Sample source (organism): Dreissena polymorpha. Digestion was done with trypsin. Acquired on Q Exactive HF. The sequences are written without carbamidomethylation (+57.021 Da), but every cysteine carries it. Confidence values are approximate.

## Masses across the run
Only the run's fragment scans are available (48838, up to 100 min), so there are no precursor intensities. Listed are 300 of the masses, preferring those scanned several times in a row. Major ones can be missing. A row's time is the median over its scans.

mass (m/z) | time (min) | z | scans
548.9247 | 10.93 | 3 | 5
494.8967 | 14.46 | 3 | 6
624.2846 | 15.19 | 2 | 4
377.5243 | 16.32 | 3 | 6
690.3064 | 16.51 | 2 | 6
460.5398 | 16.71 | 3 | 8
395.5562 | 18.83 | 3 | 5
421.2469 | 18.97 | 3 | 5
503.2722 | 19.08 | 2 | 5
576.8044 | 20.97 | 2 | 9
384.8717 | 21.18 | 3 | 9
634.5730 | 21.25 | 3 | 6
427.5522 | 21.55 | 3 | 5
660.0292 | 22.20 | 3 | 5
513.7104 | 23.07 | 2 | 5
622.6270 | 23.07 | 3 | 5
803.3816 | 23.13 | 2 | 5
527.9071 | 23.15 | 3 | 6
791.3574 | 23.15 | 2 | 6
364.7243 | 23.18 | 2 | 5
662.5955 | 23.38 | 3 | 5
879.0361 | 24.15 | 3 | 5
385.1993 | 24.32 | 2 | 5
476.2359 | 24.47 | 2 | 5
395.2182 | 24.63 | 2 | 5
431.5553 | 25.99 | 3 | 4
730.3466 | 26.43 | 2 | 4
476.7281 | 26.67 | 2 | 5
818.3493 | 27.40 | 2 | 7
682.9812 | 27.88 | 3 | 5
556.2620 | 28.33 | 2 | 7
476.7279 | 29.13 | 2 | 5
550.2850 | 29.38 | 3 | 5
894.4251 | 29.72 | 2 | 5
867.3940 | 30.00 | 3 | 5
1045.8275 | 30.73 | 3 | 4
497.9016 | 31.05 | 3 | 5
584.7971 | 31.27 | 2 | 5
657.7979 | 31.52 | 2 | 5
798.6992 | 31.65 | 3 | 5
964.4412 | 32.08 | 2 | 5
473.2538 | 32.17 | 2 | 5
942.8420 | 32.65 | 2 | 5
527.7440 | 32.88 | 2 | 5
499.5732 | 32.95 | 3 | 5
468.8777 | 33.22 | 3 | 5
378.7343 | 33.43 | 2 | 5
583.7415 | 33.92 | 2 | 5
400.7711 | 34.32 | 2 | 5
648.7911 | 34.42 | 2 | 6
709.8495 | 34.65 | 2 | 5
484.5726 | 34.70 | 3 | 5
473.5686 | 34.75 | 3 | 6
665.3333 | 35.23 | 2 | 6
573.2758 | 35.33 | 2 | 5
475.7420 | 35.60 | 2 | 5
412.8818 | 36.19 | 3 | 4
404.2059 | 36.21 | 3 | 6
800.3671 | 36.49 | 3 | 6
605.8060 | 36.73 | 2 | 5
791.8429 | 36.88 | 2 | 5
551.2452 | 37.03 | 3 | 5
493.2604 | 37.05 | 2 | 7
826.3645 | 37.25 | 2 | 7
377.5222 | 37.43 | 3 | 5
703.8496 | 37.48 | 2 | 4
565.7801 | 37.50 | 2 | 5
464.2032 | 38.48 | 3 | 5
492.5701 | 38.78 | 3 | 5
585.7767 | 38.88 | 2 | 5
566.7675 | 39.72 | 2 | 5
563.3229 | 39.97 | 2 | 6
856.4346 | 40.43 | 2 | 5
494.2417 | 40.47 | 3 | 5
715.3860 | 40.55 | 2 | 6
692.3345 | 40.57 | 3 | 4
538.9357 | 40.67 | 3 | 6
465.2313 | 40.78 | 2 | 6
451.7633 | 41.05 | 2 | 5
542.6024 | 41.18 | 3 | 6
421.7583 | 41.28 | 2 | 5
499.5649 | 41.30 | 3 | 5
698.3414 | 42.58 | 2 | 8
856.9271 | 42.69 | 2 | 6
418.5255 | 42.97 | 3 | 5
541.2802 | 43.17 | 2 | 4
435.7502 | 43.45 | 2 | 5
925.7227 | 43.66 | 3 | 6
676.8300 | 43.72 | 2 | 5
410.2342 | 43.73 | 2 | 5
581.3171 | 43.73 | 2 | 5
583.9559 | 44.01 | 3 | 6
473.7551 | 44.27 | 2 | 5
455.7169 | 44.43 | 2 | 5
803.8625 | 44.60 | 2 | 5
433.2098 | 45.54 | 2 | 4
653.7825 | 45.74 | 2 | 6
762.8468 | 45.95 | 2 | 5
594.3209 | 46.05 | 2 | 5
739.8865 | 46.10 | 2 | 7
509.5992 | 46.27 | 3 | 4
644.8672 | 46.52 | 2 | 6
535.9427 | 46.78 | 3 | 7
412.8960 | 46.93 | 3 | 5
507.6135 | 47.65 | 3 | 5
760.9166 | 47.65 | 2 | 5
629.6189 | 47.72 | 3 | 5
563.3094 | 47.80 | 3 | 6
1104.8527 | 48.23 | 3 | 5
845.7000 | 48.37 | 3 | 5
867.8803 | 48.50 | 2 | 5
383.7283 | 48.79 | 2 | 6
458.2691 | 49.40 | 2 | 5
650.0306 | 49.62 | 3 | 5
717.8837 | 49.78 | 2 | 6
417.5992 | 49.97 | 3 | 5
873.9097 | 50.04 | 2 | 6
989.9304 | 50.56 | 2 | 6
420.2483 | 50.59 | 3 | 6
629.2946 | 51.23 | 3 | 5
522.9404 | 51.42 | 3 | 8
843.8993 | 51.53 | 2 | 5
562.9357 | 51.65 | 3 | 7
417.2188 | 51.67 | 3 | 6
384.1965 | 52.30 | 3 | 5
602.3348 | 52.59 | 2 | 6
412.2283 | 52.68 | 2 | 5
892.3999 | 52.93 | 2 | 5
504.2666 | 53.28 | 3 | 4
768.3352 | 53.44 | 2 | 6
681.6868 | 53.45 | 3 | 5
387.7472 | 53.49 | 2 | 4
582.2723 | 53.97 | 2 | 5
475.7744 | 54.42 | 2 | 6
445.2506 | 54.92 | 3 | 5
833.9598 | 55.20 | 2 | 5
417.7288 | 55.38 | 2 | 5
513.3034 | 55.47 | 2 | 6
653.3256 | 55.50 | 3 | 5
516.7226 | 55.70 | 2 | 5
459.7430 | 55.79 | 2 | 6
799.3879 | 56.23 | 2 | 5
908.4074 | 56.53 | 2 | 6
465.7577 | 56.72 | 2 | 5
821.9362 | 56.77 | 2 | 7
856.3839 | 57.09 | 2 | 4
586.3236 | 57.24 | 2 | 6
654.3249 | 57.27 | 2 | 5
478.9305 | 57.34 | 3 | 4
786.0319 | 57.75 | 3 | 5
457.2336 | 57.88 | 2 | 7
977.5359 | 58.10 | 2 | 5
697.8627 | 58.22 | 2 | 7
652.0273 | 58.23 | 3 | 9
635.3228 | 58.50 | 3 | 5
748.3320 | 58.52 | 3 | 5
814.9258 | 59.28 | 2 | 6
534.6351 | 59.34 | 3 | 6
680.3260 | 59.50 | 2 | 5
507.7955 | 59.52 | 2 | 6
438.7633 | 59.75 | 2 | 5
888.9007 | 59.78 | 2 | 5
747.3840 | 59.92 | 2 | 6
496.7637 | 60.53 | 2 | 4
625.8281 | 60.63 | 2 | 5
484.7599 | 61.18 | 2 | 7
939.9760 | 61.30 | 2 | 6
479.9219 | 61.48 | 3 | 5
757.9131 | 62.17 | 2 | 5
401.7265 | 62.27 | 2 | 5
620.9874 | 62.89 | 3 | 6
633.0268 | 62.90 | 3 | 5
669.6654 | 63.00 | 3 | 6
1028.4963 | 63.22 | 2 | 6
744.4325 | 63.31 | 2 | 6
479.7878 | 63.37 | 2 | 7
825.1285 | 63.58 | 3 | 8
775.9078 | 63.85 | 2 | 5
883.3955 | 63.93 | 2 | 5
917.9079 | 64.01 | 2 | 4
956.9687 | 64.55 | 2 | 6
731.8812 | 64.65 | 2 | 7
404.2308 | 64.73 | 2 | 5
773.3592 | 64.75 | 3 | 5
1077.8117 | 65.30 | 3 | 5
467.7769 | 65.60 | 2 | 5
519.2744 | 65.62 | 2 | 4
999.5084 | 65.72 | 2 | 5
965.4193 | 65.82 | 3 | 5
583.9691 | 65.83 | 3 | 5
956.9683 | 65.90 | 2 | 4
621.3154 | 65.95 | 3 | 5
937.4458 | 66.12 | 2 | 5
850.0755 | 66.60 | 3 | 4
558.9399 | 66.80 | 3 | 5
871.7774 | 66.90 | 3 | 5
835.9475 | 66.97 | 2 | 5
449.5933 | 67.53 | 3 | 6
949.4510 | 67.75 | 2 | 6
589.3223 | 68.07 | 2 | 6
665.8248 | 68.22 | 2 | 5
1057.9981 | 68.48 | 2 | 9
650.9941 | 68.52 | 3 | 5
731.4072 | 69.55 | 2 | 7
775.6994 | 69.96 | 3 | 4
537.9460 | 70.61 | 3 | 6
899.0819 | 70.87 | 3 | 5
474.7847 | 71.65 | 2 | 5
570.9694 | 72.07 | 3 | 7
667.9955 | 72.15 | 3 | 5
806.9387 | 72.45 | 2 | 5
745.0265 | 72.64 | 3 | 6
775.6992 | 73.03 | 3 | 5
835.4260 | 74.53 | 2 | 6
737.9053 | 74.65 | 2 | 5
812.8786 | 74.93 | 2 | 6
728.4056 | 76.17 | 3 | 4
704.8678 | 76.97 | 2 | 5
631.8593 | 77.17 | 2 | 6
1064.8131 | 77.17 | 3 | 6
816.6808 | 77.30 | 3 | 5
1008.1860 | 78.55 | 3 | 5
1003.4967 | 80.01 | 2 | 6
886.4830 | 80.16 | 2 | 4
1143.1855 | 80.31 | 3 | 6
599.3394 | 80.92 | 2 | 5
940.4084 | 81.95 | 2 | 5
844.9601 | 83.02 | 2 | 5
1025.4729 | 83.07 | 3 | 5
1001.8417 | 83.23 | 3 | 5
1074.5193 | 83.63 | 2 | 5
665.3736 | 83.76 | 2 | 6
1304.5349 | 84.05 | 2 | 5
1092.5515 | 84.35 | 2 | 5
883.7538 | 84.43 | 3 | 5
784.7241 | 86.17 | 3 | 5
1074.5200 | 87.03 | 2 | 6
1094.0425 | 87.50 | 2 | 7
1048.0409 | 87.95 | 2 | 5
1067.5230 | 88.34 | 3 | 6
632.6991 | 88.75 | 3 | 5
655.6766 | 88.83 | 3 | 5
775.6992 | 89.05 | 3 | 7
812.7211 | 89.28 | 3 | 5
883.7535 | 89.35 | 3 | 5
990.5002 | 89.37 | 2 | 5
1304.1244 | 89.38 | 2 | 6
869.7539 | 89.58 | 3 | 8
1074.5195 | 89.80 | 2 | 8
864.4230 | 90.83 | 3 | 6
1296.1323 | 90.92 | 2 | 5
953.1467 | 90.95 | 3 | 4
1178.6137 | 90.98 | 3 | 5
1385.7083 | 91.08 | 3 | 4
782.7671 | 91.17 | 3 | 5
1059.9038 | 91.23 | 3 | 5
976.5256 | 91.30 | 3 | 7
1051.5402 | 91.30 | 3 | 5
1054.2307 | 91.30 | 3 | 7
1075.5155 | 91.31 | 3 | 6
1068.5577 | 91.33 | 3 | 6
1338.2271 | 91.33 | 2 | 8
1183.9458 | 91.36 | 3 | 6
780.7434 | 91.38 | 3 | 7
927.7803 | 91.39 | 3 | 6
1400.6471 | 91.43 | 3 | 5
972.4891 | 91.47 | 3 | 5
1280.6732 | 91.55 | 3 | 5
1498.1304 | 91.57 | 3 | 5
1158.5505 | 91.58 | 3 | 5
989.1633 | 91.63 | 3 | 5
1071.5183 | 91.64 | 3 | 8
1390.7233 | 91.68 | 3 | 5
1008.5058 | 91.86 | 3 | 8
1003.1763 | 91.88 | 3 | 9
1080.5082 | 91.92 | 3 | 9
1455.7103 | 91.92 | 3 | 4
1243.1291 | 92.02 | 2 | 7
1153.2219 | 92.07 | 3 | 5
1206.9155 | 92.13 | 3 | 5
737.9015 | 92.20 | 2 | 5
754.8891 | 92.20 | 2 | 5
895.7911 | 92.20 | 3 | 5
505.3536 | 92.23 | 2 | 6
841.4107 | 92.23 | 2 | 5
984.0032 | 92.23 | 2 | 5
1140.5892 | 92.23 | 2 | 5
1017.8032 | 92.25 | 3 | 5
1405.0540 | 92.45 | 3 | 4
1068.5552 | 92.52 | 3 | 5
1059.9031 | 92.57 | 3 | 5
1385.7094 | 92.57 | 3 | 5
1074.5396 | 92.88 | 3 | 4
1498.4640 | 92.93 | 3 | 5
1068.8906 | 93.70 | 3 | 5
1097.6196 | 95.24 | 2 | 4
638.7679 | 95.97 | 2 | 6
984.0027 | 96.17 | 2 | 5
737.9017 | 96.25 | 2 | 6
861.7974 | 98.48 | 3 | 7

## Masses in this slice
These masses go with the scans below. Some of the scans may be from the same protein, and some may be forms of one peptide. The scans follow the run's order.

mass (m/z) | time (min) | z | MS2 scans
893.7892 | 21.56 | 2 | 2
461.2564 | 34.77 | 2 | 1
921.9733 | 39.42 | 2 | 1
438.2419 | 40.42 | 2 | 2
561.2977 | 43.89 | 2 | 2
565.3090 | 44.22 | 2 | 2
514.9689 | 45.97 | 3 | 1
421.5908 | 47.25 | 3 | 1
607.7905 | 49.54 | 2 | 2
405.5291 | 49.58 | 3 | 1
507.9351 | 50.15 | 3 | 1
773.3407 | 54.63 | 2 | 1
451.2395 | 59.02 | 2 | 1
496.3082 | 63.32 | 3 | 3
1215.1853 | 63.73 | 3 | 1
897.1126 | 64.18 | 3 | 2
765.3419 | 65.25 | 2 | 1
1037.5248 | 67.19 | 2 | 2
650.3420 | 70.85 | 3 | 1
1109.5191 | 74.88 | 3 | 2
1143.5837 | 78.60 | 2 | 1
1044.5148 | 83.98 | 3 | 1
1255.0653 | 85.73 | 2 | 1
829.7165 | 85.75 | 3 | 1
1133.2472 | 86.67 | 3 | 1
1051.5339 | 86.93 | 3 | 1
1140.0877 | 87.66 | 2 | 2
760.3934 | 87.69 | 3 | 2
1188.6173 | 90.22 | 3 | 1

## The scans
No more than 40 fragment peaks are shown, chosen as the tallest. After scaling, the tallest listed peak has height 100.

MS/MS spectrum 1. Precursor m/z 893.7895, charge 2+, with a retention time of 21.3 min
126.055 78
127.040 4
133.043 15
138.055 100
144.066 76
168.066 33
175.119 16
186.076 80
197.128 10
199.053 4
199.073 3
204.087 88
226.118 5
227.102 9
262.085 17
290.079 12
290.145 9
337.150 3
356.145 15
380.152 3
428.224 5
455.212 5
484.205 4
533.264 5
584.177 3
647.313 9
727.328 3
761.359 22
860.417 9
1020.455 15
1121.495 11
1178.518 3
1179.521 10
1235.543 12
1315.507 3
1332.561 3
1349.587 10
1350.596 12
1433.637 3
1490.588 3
Peak annotations: none made
Candidates, best first: unassigned

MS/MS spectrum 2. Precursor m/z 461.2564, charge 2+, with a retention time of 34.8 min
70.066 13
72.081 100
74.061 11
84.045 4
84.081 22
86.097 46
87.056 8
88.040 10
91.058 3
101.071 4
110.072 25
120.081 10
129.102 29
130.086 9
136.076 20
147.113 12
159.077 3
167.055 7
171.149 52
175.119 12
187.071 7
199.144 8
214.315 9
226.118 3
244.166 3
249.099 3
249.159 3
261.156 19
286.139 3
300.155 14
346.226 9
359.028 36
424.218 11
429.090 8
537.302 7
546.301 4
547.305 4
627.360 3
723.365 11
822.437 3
Peak annotations: y1 = 147.113, y2 = 261.156, y3 = 424.218, y4 = 537.302, y6 = 723.365, y7 = 822.437, b2 = 199.144, y1-H2O = 129.102, y1-NH3 = 130.086, a2 = 171.149, internal-DA-CO = 159.077, internal-DA = 187.071, internal-VDA = 286.139, internal-DAL = 300.155, imm(V) = 72.081, imm(K-NH3) = 84.081, imm(L/I) = 86.097, imm(N) = 87.056, imm(D) = 88.040, imm(Y) = 136.076
Candidates, best first:
#1 VVDALYNK, 0.99

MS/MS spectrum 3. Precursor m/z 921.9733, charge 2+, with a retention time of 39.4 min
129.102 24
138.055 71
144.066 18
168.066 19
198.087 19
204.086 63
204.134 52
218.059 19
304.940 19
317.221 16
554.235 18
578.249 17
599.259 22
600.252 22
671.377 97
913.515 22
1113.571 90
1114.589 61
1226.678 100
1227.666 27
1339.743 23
Peak annotations: y2 = 204.134, y3 = 317.221, y7 = 671.377, y9 = 913.515, y11 = 1113.571, y12 = 1226.678, y13 = 1339.743, b2 = 218.059, y1-H2O = 129.102, b6-H2O = 599.259, b6-NH3 = 600.252
Candidates, best first:
#1 GCANTIIAENKPGEAIGK, 0.90

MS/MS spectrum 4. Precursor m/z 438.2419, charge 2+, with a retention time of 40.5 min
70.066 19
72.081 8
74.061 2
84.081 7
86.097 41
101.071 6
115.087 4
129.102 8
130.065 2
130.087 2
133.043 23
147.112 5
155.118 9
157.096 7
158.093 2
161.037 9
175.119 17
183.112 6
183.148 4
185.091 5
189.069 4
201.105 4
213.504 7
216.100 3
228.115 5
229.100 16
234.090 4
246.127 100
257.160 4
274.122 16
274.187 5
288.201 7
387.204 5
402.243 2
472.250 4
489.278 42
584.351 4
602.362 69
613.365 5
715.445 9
Peak annotations: y1 = 175.119, y2 = 274.187, y3 = 402.243, y4 = 489.278, y5 = 602.362, y6 = 715.445, b2 = 274.122, b3 = 387.204, y1-NH3 = 158.093, y2-NH3 = 257.160, y4-NH3 = 472.250, y5-H2O = 584.351, a1 = 133.043, a2 = 246.127, internal-SQ = 216.100, imm(V) = 72.081, imm(L/I) = 86.097, imm(Q) = 101.071
Candidates, best first:
#1 CLLSQVR, 0.99

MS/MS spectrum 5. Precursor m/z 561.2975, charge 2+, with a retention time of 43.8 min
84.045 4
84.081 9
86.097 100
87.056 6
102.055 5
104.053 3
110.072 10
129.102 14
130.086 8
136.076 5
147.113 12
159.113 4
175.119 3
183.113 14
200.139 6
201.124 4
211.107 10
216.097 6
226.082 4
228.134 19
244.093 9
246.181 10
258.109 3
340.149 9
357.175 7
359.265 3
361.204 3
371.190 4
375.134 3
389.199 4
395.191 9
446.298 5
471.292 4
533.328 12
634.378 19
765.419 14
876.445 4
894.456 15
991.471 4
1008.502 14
Peak annotations: y1 = 147.113, y2 = 246.181, y3 = 359.265, y4 = 446.298, y5 = 533.328, y6 = 634.378, y7 = 765.419, y8 = 894.456, y9 = 1008.502, b2 = 228.134, b3 = 357.175, y1-H2O = 129.102, y1-NH3 = 130.086, y8-H2O = 876.445, y9-NH3 = 991.471, b2-NH3 = 211.107, b3-NH3 = 340.149, a2 = 200.139, internal-SL-H2O = 183.113, internal-SL = 201.124, internal-NE-CO = 216.097, internal-NE-H2O = 226.082, internal-NE = 244.093, internal-NEM = 375.134, imm(E-H2O) = 84.045, imm(K-NH3) = 84.081, imm(L/I) = 86.097, imm(N) = 87.056, imm(E) = 102.055, imm(M) = 104.053
Candidates, best first:
#1 INEMTSSLVK, 0.99

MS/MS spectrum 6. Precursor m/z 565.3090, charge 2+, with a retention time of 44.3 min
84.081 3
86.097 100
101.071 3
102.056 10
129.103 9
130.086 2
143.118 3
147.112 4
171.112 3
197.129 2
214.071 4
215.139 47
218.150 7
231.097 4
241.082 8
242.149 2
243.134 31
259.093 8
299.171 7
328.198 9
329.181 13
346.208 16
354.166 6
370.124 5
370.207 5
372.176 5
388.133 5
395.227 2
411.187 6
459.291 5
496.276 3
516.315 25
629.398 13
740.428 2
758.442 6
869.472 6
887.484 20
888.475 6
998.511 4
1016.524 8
Peak annotations: y1 = 147.112, y2 = 218.150, y3 = 346.208, y4 = 459.291, y5 = 516.315, y6 = 629.398, y7 = 758.442, y8 = 887.484, y9 = 1016.524, b2 = 243.134, b3 = 372.176, y1-H2O = 129.103, y1-NH3 = 130.086, y3-H2O = 328.198, y3-NH3 = 329.181, y7-H2O = 740.428, y8-H2O = 869.472, y9-H2O = 998.511, b3-H2O = 354.166, a2 = 215.139, internal-LG-CO = 143.118, internal-LG = 171.112, internal-EE-CO = 231.097, internal-EE-H2O = 241.082, internal-IQ = 242.149, internal-EE = 259.093, internal-GIQ = 299.171, internal-EEE-H2O = 370.124, internal-GIQA = 370.207, internal-EEE = 388.133, imm(K-NH3) = 84.081, imm(L/I) = 86.097, imm(Q) = 101.071, imm(E) = 102.056
Candidates, best first:
#1 IEEELGIQAK, 0.99

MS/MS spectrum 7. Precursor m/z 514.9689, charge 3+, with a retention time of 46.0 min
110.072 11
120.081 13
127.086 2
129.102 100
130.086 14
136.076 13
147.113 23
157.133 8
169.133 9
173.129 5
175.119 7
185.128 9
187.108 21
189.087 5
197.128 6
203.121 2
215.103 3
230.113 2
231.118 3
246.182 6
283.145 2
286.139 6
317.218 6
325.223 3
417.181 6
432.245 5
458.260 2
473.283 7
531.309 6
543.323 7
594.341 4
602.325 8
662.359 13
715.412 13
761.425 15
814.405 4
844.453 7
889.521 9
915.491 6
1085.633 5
Peak annotations: y1 = 147.113, y2 = 246.182, y3 = 317.218, y4 = 432.245, y5 = 531.309, y6 = 662.359, y7 = 761.425, y8 = 889.521, y10 = 1085.633, y10++ = 543.323, y13++ = 715.412, b4 = 458.260, y1-H2O = 129.102, y1-NH3 = 130.086, internal-VDA = 286.139, internal-PVK = 325.223, internal-MVDA = 417.181
Candidates, best first:
#1 LKDTPVKVMVDAVK, 0.99
Probable second peptide in the scan: LAELEGQLR, charge 2, m/z 514.79; its peaks: y1 = 175.119, b2 = 185.128, y4 = 473.283, y5 = 602.325, y7 = 844.453, y8 = 915.491

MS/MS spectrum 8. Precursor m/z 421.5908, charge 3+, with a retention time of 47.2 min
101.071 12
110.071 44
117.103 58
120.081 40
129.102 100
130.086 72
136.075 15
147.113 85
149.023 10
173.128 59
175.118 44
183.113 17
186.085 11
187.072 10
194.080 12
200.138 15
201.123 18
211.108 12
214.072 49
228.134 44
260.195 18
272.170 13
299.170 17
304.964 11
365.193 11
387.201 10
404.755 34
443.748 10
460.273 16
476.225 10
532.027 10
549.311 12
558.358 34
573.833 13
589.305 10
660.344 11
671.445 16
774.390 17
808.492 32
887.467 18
Peak annotations: y1 = 147.113, y2 = 260.195, y5 = 558.358, y6 = 671.445, y7++ = 404.755, b2 = 228.134, y1-H2O = 129.102, y1-NH3 = 130.086, y8-NH3++ = 460.273, y10-NH3++ = 573.833, b2-NH3 = 211.108, a2 = 200.138, internal-AN = 186.085, internal-IAN = 299.170, internal-VQH = 365.193, imm(Q) = 101.071, imm(H) = 110.071
Candidates, best first:
#1 VQVQHIANLIK, 0.99

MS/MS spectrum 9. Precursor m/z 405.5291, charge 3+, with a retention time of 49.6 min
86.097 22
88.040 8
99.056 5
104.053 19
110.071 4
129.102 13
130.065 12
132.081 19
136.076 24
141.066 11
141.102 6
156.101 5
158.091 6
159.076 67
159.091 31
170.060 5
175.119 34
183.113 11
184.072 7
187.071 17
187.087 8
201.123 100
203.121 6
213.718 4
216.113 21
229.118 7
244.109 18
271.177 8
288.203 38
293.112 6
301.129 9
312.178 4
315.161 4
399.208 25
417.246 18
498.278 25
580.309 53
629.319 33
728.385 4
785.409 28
Peak annotations: y1 = 175.119, y2 = 312.178, y3 = 399.208, y4 = 498.278, y5 = 629.319, y5++ = 315.161, y6 = 728.385, y7 = 785.409, b2 = 187.071, y1-NH3 = 158.091, a1 = 88.040, a2 = 159.076, internal-GW-CO = 216.113, internal-GW = 244.109, internal-GWG = 301.129, imm(M) = 104.053, imm(H) = 110.071, imm(W) = 159.091
Candidates, best first:
#1 DAGWGVMVSHR, 0.99

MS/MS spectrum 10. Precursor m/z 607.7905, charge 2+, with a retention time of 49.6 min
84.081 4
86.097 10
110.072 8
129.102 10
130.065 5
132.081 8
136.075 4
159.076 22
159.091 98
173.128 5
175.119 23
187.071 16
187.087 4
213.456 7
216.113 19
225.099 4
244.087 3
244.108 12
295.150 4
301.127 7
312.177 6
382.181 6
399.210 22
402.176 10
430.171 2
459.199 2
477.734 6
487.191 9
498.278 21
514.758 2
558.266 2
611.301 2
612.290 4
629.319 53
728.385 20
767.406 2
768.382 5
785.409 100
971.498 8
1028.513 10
The same neutral mass as scan 9, in a different charge state and at about the same time. The peaks in common include scan 9's b2, y1, y2, y3, y4, y5, y6 and y7.
Peak annotations: y1 = 175.119, y2 = 312.177, y3 = 399.210, y4 = 498.278, y5 = 629.319, y6 = 728.385, y7 = 785.409, y8 = 971.498, y9 = 1028.513, y9++ = 514.758, b2 = 187.071, b4 = 430.171, b5 = 487.191, y2-NH3 = 295.150, y3-NH3 = 382.181, y5-H2O = 611.301, y5-NH3 = 612.290, y7-H2O = 767.406, y7-NH3 = 768.382, y8-NH3++ = 477.734, a2 = 159.076, a4 = 402.176, a5 = 459.199, internal-GW-CO = 216.113, internal-SH = 225.099, internal-GW = 244.108, internal-GWG = 301.127, imm(H) = 110.072, imm(W) = 159.091
Candidates, best first:
#1 DAGWGVMVSHR, 0.99

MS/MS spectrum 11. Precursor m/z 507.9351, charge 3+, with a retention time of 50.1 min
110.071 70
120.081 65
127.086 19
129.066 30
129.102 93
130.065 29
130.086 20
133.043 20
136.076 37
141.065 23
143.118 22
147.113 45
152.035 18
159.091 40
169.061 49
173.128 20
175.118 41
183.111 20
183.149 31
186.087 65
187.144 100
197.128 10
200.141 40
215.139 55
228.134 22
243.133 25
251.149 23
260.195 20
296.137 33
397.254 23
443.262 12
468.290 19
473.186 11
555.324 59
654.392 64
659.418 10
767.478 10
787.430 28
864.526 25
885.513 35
Peak annotations: y1 = 147.113, y2 = 260.195, y3 = 397.254, y4 = 468.290, y5 = 555.324, y6 = 654.392, y7 = 767.478, y8 = 864.526, b2 = 186.087, y1-H2O = 129.102, y1-NH3 = 130.086, b2-NH3 = 169.061, internal-SAH = 296.137, internal-LEDD = 473.186, imm(H) = 110.071
Candidates, best first:
#1 GQLEDDPIVSAHLK, 0.99

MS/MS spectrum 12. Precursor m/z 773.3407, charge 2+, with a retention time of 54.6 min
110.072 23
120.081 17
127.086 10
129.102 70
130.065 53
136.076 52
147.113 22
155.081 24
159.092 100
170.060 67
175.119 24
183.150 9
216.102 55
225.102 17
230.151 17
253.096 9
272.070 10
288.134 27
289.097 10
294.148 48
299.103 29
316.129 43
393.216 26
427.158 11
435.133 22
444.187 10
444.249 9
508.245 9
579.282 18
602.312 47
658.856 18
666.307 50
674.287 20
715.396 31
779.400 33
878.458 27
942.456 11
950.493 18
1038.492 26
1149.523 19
Peak annotations: y1 = 147.113, y2 = 294.148, y3 = 393.216, y4 = 508.245, y5 = 579.282, y6 = 666.307, y7 = 779.400, y8 = 942.456, b2 = 316.129, b3 = 444.187, y1-H2O = 129.102, y2-CH4SO = 230.151, y6-CH4SO = 602.312, y7-CH4SO = 715.396, y8-CH4SO = 878.458, y9-CH4SO = 1038.492, b3-NH3 = 427.158, a2 = 288.134, internal-QC = 289.097, imm(Y) = 136.076, imm(W) = 159.092
Candidates, best first:
#1 WEQCYLSADVM[Oxidation]K, 0.99

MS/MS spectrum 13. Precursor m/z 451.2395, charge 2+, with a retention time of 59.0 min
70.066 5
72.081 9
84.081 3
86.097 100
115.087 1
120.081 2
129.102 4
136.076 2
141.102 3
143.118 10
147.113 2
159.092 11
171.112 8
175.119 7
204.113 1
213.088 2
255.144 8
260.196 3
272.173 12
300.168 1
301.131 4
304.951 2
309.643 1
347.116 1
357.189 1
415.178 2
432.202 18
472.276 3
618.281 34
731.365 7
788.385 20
Peak annotations: y1 = 175.119, y2 = 272.173, y3 = 432.202, y4 = 618.281, y4++ = 309.643, y5 = 731.365, y6 = 788.385, b2 = 171.112, y2-NH3 = 255.144, y3-NH3 = 415.178, y4-NH3++ = 301.131, a2 = 143.118, internal-LW = 300.168, internal-WC = 347.116, internal-GLW = 357.189, imm(P) = 70.066, imm(L/I) = 86.097, imm(W) = 159.092
Candidates, best first:
#1 LGLWCPR, 0.99

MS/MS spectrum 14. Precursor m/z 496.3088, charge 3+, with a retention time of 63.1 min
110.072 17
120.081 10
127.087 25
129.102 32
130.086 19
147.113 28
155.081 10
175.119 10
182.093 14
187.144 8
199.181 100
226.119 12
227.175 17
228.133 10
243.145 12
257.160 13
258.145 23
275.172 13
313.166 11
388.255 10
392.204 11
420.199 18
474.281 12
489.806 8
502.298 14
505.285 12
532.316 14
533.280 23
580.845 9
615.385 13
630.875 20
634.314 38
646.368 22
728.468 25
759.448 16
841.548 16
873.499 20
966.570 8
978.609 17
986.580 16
Peak annotations: y1 = 147.113, y2 = 275.172, y3 = 388.255, y4 = 502.298, y5 = 615.385, y6 = 728.468, y7 = 841.548, y8 = 978.609, y8++ = 489.806, y11++ = 630.875, b2 = 227.175, b6 = 646.368, b7 = 759.448, y1-H2O = 129.102, y1-NH3 = 130.086, y2-H2O = 257.160, y2-NH3 = 258.145, a2 = 199.181, internal-GP-CO = 127.087, internal-GP = 155.081, internal-PQ = 226.119, internal-LN = 228.133, internal-GPQH = 420.199, imm(H) = 110.072
Candidates, best first:
#1 IIGPQHILLNLQK, 0.75

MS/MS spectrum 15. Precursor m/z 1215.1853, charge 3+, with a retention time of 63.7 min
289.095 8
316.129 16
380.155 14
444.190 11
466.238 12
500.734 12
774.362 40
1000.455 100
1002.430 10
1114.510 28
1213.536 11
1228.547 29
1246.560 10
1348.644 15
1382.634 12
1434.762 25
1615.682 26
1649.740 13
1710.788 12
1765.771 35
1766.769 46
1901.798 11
Peak annotations: y3 = 466.238, y6 = 774.362, y8 = 1000.455, y8++ = 500.734, y9 = 1114.510, y10 = 1228.547, y16 = 1901.798, b2 = 316.129, b3 = 444.190, internal-QC = 289.095
Candidates, best first:
#1 WEQCYLSADVM[Oxidation]KDVGDDAWENNPEGNHYQR isolated at M+1, 0.85

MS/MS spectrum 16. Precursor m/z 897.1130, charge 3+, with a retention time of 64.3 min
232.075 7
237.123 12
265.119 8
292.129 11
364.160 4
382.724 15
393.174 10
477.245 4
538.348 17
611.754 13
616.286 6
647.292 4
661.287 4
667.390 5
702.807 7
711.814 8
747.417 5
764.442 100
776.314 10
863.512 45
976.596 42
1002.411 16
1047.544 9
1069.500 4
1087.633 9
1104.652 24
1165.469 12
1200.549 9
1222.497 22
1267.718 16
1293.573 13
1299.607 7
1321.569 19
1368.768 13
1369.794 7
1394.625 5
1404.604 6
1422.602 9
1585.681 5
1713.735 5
Peak annotations: y4 = 538.348, y5 = 667.390, y6 = 764.442, y6++ = 382.724, y7 = 863.512, y8 = 976.596, y9 = 1104.652, y10 = 1267.718, y11 = 1368.768, b2 = 232.075, b5 = 616.286, b6 = 776.314, b8 = 1002.411, b9 = 1165.469, b10 = 1222.497, b10++ = 611.754, b11 = 1321.569, b11++ = 661.287, b12 = 1422.602, b12++ = 711.814, b13 = 1585.681, b14 = 1713.735, y6-NH3 = 747.417, y9-NH3 = 1087.633, b12-H2O = 1404.604, b12-H2O++ = 702.807, a11 = 1293.573, a12 = 1394.625, internal-TY-CO = 237.123, internal-TY = 265.119, internal-YQ = 292.129, internal-PEH = 364.160, internal-TYQ = 393.174, internal-PEHI = 477.245
Candidates, best first:
#1 ACLDRCPEYGVTYQIVPEHIIR, 0.99

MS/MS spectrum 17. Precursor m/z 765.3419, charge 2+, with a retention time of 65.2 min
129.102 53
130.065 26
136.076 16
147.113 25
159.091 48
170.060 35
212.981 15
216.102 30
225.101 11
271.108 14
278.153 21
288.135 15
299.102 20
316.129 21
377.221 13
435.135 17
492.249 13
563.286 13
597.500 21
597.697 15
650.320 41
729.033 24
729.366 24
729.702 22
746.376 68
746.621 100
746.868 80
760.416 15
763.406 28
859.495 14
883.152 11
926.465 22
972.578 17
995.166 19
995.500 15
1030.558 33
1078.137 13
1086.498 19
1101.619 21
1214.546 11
Against scan 12, this peptide measures about 16.00 Da lighter. Recurring here: scan 12's b2 and y1. Shifted by that mass: scan 12's y2 to 278.153, y3 to 377.221, y4 to 492.249, y5 to 563.286, y6 to 650.320.
Peak annotations: y1 = 147.113, y2 = 278.153, y3 = 377.221, y4 = 492.249, y5 = 563.286, y6 = 650.320, y7 = 763.406, y8 = 926.465, y9 = 1086.498, y10 = 1214.546, b2 = 316.129, y1-H2O = 129.102, y7-NH3 = 746.376, a2 = 288.135, imm(Y) = 136.076, imm(W) = 159.091
Candidates, best first:
#1 WEQCYLSADVMK, 0.99

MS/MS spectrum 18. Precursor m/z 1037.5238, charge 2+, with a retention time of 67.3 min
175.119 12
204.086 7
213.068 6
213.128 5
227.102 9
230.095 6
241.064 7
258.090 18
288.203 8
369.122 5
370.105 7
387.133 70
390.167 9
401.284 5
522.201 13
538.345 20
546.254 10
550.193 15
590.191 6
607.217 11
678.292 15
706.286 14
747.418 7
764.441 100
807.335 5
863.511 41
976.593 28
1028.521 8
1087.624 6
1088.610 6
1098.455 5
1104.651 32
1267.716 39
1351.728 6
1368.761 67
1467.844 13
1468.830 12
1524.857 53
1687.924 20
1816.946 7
Against scan 16, the neutral mass is about 615.28 Da lighter. Shared peaks include that scan's y4, y6, y7, y8, y9, y10 and y11. Shifted by that mass: that scan's b8 to 387.133 (b3 here), b9 to 550.193 (b4 here), b10 to 607.217 (b5 here), b11 to 706.286 (b6 here), b12 to 807.335 (b7 here).
Peak annotations: y1 = 175.119, y2 = 288.203, y3 = 401.284, y4 = 538.345, y6 = 764.441, y7 = 863.511, y8 = 976.593, y9 = 1104.651, y10 = 1267.716, y11 = 1368.761, y13 = 1524.857, y14 = 1687.924, y15 = 1816.946, b2 = 258.090, b3 = 387.133, b4 = 550.193, b5 = 607.217, b6 = 706.286, b7 = 807.335, b9 = 1098.455, y6-NH3 = 747.418, y9-NH3 = 1087.624, y11-NH3 = 1351.728, b3-H2O = 369.122, a2 = 230.095, a4 = 522.201, a6 = 678.292, precursor-H2O++ = 1028.521, internal-PE = 227.102, internal-PEY = 390.167, internal-PEYGV = 546.254
Candidates, best first:
#1 CPEYGVTYQIVPEHIIR, 0.99

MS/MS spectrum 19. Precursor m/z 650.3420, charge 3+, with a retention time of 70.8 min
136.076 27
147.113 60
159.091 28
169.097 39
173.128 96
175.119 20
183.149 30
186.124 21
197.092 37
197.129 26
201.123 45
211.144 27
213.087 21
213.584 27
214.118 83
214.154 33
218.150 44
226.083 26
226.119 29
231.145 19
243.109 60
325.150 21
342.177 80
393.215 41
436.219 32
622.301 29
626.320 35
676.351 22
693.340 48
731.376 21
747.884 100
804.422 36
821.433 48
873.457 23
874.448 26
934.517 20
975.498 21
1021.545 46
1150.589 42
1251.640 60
Peak annotations: y1 = 147.113, y2 = 218.150, y4 = 436.219, y5 = 622.301, y6 = 693.340, y7 = 821.433, y8 = 934.517, y9 = 1021.545, y10 = 1150.589, y11 = 1251.640, y11++ = 626.320, y14++ = 747.884, y15++ = 804.422, b2 = 214.118, b3 = 342.177, y2-NH3 = 201.123, b2-NH3 = 197.092, b3-NH3 = 325.150, a2 = 186.124, internal-NQ = 243.109, imm(W) = 159.091
Candidates, best first:
#1 VNQIGSVTESIKAWSMAK, 0.99

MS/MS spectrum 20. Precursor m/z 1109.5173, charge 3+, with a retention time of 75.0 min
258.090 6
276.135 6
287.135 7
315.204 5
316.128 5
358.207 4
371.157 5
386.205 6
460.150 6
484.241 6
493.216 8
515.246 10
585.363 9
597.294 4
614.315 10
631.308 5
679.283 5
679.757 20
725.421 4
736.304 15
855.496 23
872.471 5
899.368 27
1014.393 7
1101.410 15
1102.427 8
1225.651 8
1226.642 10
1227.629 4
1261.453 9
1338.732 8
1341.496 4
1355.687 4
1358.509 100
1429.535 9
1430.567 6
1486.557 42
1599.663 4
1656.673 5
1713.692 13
Peak annotations: y4 = 493.216, y6 = 679.283, y7 = 736.304, y8 = 899.368, y9 = 1014.393, y11 = 1261.453, y12 = 1358.509, y12++ = 679.757, y13 = 1429.535, y14 = 1486.557, y15 = 1599.663, y16 = 1656.673, y17 = 1713.692, b3 = 287.135, b4 = 386.205, b5 = 515.246, b6 = 614.315, b8 = 855.496, b12 = 1225.651, b13 = 1338.732, y12-NH3 = 1341.496, b6-NH3 = 597.294, a4 = 358.207, internal-PC = 258.090, internal-FQ = 276.135, internal-PDSA = 371.157, internal-PCSD = 460.150, internal-PDSAL = 484.241, internal-PDSALF = 631.308
Candidates, best first:
#1 TANVEVKIPDSALFQGGIGAPCSDYGGECSAR, 0.99

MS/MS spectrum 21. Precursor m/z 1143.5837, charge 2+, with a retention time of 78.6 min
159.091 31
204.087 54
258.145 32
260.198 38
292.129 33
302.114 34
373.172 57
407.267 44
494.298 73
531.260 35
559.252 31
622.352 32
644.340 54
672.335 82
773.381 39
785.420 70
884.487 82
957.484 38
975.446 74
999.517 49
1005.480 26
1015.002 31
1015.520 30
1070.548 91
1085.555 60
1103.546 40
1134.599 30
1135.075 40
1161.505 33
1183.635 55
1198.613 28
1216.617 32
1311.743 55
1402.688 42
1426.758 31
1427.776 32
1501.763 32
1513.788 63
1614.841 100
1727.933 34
Peak annotations: y2 = 260.198, y3 = 407.267, y4 = 494.298, y5 = 622.352, y6 = 785.420, y7 = 884.487, y8 = 999.517, y9 = 1070.548, y10 = 1183.635, y11 = 1311.743, y12 = 1426.758, y13 = 1513.788, y14 = 1614.841, y15 = 1727.933, b2 = 258.145, b3 = 373.172, b4 = 559.252, b5 = 672.335, b6 = 773.381, b8 = 975.446, b9 = 1103.546, b10 = 1216.617, b11++ = 644.340, b12 = 1402.688, b13 = 1501.763, b10-H2O = 1198.613, b17-NH3++ = 1005.480, a4 = 531.260, precursor-H2O++ = 1134.599, precursor-NH3++ = 1135.075, internal-YQ = 292.129, internal-DW = 302.114, imm(W) = 159.091
Candidates, best first:
#1 KEDWLTSDKLADVYQSFIK, 0.99

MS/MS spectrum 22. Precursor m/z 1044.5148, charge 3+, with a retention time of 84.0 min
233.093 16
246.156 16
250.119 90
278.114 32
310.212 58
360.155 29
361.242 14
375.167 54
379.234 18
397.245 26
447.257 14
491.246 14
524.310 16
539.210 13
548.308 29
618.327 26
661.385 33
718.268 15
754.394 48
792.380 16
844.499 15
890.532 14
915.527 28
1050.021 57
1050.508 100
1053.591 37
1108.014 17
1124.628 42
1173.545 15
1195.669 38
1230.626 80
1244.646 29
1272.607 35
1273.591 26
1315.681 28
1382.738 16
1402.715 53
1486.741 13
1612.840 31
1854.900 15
Peak annotations: y4 = 447.257, y5 = 548.308, y6 = 661.385, y8 = 890.532, y9 = 1053.591, y10 = 1124.628, y11 = 1195.669, y16 = 1854.900, y18++ = 1050.021, b2 = 278.114, b3 = 375.167, a2 = 250.119, internal-PIV = 310.212, internal-DPF = 360.155, internal-PIVS = 397.245, internal-PFDQDD = 718.268
Candidates, best first:
#1 NYPIVSIEDPFDQDDWAAYTKLTSNVK isolated at M+2, 0.60
#2 NYPIVSIEDPFDQ[Deamidated]DDWAAYTKLTSNVK isolated at M+1, 0.30
A deamidated peptide is hard to tell from a heavier isotope of the unmodified one.

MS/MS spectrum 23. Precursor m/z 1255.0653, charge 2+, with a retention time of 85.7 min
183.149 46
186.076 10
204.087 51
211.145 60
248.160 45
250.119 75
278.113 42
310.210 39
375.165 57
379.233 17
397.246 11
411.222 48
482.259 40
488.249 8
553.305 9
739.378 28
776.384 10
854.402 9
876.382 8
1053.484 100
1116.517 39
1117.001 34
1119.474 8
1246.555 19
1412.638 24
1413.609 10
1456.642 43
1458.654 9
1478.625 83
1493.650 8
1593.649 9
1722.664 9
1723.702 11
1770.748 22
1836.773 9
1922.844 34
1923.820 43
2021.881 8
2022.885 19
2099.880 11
Peak annotations: y2 = 248.160, y3 = 411.222, y4 = 482.259, y5 = 553.305, y6 = 739.378, y7 = 854.402, y12 = 1456.642, y13 = 1593.649, y14 = 1722.664, y17 = 2021.881, y19++ = 1116.517, b2 = 278.113, b3 = 375.165, b4 = 488.249, b9 = 1053.484, b12 = 1412.638, b15 = 1770.748, a2 = 250.119, precursor-NH3++ = 1246.555, internal-PI-CO = 183.149, internal-PI = 211.145, internal-PIV = 310.210, internal-PIVS = 397.246
Candidates, best first:
#1 NYPIVSIEDPFDQDDWAAYTK plus a sodium ion in place of a proton (+21.982 Da), site not determined, 0.90

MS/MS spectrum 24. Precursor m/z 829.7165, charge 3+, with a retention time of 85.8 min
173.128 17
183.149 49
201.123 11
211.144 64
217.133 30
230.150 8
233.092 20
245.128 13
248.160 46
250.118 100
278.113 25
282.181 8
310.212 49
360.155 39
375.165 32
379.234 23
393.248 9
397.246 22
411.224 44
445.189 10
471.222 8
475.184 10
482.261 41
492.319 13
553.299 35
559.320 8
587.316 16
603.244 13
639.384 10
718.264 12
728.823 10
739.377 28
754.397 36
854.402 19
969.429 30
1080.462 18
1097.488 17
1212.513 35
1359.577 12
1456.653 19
Compared with scan 23, this peptide measures about 21.99 Da lighter. The peaks in common include scan 23's b3, y2, y3, y4, y5, y6, y7 and y12.
Peak annotations: y2 = 248.160, y3 = 411.224, y4 = 482.261, y5 = 553.299, y6 = 739.377, y7 = 854.402, y8 = 969.429, y9 = 1097.488, y10 = 1212.513, y11 = 1359.577, y12 = 1456.653, y12++ = 728.823, b2 = 278.113, b3 = 375.165, b5 = 587.316, y2-H2O = 230.150, y9-NH3 = 1080.462, b4-NH3 = 471.222, a2 = 250.118, a5 = 559.320, internal-SI-CO = 173.128, internal-PI-CO = 183.149, internal-SI = 201.123, internal-PI = 211.144, internal-PF-CO = 217.133, internal-PF = 245.128, internal-PIV = 310.212, internal-DPF = 360.155, internal-PIVS = 397.246, internal-SIED = 445.189, internal-DPFD = 475.184, internal-PFDQD = 603.244, internal-PFDQDD = 718.264
Candidates, best first:
#1 NYPIVSIEDPFDQDDWAAYTK, 0.99

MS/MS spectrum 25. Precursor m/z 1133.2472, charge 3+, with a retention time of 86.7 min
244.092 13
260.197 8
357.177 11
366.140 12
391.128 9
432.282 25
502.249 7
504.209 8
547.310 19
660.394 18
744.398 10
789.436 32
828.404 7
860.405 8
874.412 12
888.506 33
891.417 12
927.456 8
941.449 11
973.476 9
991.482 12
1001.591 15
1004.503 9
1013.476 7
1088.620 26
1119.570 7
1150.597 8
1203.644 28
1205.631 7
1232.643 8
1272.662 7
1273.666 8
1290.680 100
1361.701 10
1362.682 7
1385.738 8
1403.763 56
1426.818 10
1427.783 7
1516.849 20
Peak annotations: y2 = 260.197, y4 = 432.282, y5 = 547.310, y6 = 660.394, y7 = 789.436, y8 = 888.506, y9 = 1001.591, y10 = 1088.620, y11 = 1203.644, y12 = 1290.680, y13 = 1403.763, y14 = 1516.849, b3 = 357.177, b4 = 504.209, b9 = 991.482, b10 = 1119.570, b12 = 1361.701, b16++ = 941.449, y12-H2O = 1272.662, internal-NE = 244.092, internal-NEM[Oxidation] = 391.128, y12-H2O iso1 = 1273.666
Candidates, best first:
#1 INEM[Oxidation]TSSLVKLENENYLISDSLVELDTALK, 0.99

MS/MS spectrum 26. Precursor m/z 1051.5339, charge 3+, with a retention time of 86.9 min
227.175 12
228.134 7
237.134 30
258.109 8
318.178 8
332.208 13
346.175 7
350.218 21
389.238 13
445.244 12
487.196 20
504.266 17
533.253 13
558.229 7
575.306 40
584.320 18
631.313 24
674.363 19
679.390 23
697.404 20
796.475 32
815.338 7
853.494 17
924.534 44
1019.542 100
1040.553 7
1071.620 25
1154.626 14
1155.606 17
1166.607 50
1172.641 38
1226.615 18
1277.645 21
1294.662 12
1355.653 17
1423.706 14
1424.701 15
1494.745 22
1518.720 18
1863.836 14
Peak annotations: y3 = 389.238, y4 = 504.266, y5 = 575.306, y6 = 674.363, y9 = 1019.542, y10 = 1166.607, y11 = 1294.662, y12 = 1423.706, y13 = 1494.745, b2 = 237.134, b3 = 350.218, b5 = 584.320, b6 = 697.404, b7 = 796.475, b8 = 853.494, b9 = 924.534, b11 = 1172.641, y11-NH3 = 1277.645, b3-H2O = 332.208, b6-H2O = 679.390, b11-H2O = 1154.626, internal-VGA = 228.134, internal-EQ = 258.109, internal-FTP = 346.175, internal-PTFV = 445.244, internal-PTCQ = 487.196, y12 iso1 = 1424.701
Candidates, best first:
#1 HVIFSIVGAFTPTCQAEQFPTFVADIEK, 0.99
Probable second peptide in the scan: ILGEATMYADNIDTEYEADMELHLVNGK, charge 3, m/z 1052.49; its peaks: b2 = 227.175, y3 = 318.178, y9 = 1040.553, y11 = 1226.615, y12 = 1355.653, y13 = 1518.720, y16 = 1863.836

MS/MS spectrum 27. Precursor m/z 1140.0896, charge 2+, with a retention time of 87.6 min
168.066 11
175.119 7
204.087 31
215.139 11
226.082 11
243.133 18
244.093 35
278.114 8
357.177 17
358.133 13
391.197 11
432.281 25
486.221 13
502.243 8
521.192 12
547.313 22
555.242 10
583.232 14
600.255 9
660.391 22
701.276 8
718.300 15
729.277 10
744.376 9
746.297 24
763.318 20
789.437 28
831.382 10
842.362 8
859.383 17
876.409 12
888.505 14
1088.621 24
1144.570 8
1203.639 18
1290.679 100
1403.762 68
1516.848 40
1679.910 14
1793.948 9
Against scan 25, the neutral mass is about 1118.56 Da lighter. Shared peaks include scan 25's y6, y7, y8, y10, y11, y12, y13 and y14.
Peak annotations: y4 = 432.281, y5 = 547.313, y6 = 660.391, y7 = 789.437, y8 = 888.505, y10 = 1088.621, y11 = 1203.639, y12 = 1290.679, y13 = 1403.762, y14 = 1516.848, y15 = 1679.910, y16 = 1793.948, b2 = 243.133, b3 = 357.177, b4 = 486.221, b5 = 600.255, b6 = 763.318, b7 = 876.409, b5-NH3 = 583.232, b6-NH3 = 746.297, b7-NH3 = 859.383, a2 = 215.139, internal-EN-H2O = 226.082, internal-EN = 244.093, internal-NY = 278.114, internal-NEN = 358.133, internal-NYL = 391.197
Candidates, best first:
#1 LENENYLISDSLVELDTALK, 0.99

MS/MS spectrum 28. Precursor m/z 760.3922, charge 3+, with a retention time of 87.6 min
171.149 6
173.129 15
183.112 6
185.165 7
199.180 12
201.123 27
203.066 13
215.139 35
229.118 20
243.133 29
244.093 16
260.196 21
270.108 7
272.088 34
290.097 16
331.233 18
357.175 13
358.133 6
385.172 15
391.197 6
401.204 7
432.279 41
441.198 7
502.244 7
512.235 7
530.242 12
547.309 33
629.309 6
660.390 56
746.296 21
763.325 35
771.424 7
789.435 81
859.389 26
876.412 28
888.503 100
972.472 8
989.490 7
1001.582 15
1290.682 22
The same neutral mass as scan 27, in a different charge state and at about the same time. Recurring here: scan 27's b6, b7, y4, y5, y6, y7, y8 and y12.
Peak annotations: y2 = 260.196, y3 = 331.233, y4 = 432.279, y5 = 547.309, y6 = 660.390, y7 = 789.435, y8 = 888.503, y9 = 1001.582, y12 = 1290.682, b2 = 243.133, b3 = 357.175, b6 = 763.325, b7 = 876.412, b8 = 989.490, y7-H2O = 771.424, b6-NH3 = 746.296, b7-NH3 = 859.389, b8-NH3 = 972.472, a2 = 215.139, internal-IS-CO = 173.129, internal-IS-H2O = 183.112, internal-IS = 201.123, internal-SD = 203.066, internal-VE = 229.118, internal-EN = 244.093, internal-SDS-H2O = 272.088, internal-SDS = 290.097, internal-NEN = 358.133, internal-NYL = 391.197, internal-LDTA = 401.204
Candidates, best first:
#1 LENENYLISDSLVELDTALK, 0.99

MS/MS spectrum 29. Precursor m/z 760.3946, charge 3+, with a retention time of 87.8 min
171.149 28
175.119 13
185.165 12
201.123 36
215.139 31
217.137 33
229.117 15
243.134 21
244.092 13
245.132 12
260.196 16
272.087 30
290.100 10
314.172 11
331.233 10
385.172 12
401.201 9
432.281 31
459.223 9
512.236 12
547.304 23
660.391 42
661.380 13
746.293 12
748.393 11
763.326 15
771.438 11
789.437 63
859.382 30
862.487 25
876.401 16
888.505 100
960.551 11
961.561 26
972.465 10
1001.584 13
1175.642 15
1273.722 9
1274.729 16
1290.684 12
The same neutral mass as scan 27, in a different charge state and at about the same time. The peaks in common include scan 27's b6, b7, y4, y5, y6, y7, y8 and y12.
Peak annotations: y2 = 260.196, y3 = 331.233, y4 = 432.281, y5 = 547.304, y6 = 660.391, y7 = 789.437, y8 = 888.505, y9 = 1001.584, y12 = 1290.684, b2 = 243.134, b6 = 763.326, b7 = 876.401, y7-H2O = 771.438, b6-NH3 = 746.293, b7-NH3 = 859.382, b8-NH3 = 972.465, a2 = 215.139, internal-IS = 201.123, internal-VE = 229.117, internal-EN = 244.092, internal-SDS-H2O = 272.087, internal-SDS = 290.100, internal-LDTA = 401.201
Candidates, best first:
#1 LENENYLISDSLVELDTALK, 0.99

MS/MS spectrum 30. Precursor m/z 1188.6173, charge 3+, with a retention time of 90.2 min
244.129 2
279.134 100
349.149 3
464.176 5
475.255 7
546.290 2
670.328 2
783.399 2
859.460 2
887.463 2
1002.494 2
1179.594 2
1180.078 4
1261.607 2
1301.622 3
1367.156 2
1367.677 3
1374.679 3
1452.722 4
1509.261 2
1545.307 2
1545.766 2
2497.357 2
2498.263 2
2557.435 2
Peak annotations: y2 = 279.134, y4 = 475.255, y5 = 546.290, b3 = 349.149, b4 = 464.176, b8 = 887.463, b9 = 1002.494, b11 = 1261.607, b12 = 1374.679, b21++ = 1179.594, b24++ = 1367.156, internal-DK = 244.129, internal-PVVDCV = 670.328
Candidates, best first:
#1 NAYDKPVVDCVIQDSGVLVREPFMVALAPVPY isolated at M+2, 0.50
#2 NAYDKPVVDCVIQ[Deamidated]DSGVLVREPFMVALAPVPY isolated at M+1, 0.40
A deamidated peptide is hard to tell from a heavier isotope of the unmodified one.

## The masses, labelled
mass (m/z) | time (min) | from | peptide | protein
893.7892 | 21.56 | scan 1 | unknown | -
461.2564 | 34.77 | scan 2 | VVDALYNK | PCI domain-containing protein (A0A9D3YX69)
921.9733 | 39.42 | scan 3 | GCANTIIAENKPGEAIGK | succinate dehydrogenase (A0A9D4NM66)
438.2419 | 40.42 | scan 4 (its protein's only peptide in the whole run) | CLLSQVR | Uncharacterized protein (A0A9D4CGI0) (rests on one peptide)
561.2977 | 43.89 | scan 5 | INEMTSSLVK | Apple domain-containing protein (A0A9D3YR08)
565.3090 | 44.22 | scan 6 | IEEELGIQAK | Enolase (A0A9D4IQG2)
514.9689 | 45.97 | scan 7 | LKDTPVKVMVDAVK | Apple domain-containing protein (A0A9D3YR08)
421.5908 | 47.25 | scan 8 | VQVQHIANLIK | PCI domain-containing protein (A0A9D3YX69)
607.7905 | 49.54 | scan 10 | DAGWGVMVSHR | Enolase (A0A9D4IQG2)
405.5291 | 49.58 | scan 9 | DAGWGVMVSHR | Enolase (A0A9D4IQG2)
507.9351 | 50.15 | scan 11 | GQLEDDPIVSAHLK | PCI domain-containing protein (A0A9D3YX69)
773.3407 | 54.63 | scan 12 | WEQCYLSADVM[Oxidation]K | Apple domain-containing protein (A0A9D3YR08)
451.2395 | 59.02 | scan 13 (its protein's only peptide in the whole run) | LGLWCPR | Uncharacterized protein (A0A9D4QXY3) (rests on one peptide)
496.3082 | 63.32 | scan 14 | IIGPQHILLNLQK (uncertain) | -
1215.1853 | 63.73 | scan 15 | WEQCYLSADVM[Oxidation]KDVGDDAWENNPEGNHYQR isolated at M+1 | Apple domain-containing protein (A0A9D3YR08)
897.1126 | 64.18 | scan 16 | ACLDRCPEYGVTYQIVPEHIIR | Apple domain-containing protein (A0A9D3YR08)
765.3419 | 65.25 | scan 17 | WEQCYLSADVMK | Apple domain-containing protein (A0A9D3YR08)
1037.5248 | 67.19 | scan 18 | CPEYGVTYQIVPEHIIR | Apple domain-containing protein (A0A9D3YR08)
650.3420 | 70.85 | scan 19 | VNQIGSVTESIKAWSMAK | Enolase (A0A9D4IQG2)
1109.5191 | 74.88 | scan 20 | TANVEVKIPDSALFQGGIGAPCSDYGGECSAR | Apple domain-containing protein (A0A9D3YR08)
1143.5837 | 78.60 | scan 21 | KEDWLTSDKLADVYQSFIK | Enolase (A0A9D4IQG2)
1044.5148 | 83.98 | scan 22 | NYPIVSIEDPFDQDDWAAYTKLTSNVK isolated at M+2 (uncertain) | Enolase (A0A9D4IQG2)
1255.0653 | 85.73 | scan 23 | NYPIVSIEDPFDQDDWAAYTK with a sodium ion in place of a proton (+21.982 Da); the site is not settled | Enolase (A0A9D4IQG2)
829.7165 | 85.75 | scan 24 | NYPIVSIEDPFDQDDWAAYTK | Enolase (A0A9D4IQG2)
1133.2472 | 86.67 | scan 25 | INEM[Oxidation]TSSLVKLENENYLISDSLVELDTALK | Apple domain-containing protein (A0A9D3YR08)
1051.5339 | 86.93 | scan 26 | HVIFSIVGAFTPTCQAEQFPTFVADIEK | Peroxiredoxin-5 (A0A9D4KR41)
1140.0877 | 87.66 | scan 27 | LENENYLISDSLVELDTALK | Apple domain-containing protein (A0A9D3YR08)
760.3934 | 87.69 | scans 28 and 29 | LENENYLISDSLVELDTALK | Apple domain-containing protein (A0A9D3YR08)
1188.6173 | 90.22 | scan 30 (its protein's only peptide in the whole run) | NAYDKPVVDCVIQDSGVLVREPFMVALAPVPY isolated at M+2 (uncertain) | Peptidyl-prolyl cis-trans isomerase (A0A9D4E601) (rests on one peptide)

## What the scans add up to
- Scans 2, 8 and 11: 3 peptides of PCI domain-containing protein (DPMN_065823, A0A9D3YX69). These scans cover residues 427-440, 461-471 and 526-533 of its 538 residues.
- Scans 5, 7, 12, 15, 16, 17, 18, 20, 25, 27, 28 and 29: 9 peptides of Apple domain-containing protein (DPMN_077637, A0A9D3YR08). These scans cover residues 29-58, 100-113, 151-182, 205-226 and 262-291 of its 294 residues.
- Scans 6, 9, 10, 19, 21, 22, 23 and 24: 6 peptides of Enolase (DPMN_159151, A0A9D4IQG2). These scans cover residues 268-313, 345-373 and 414-423 of its 436 residues.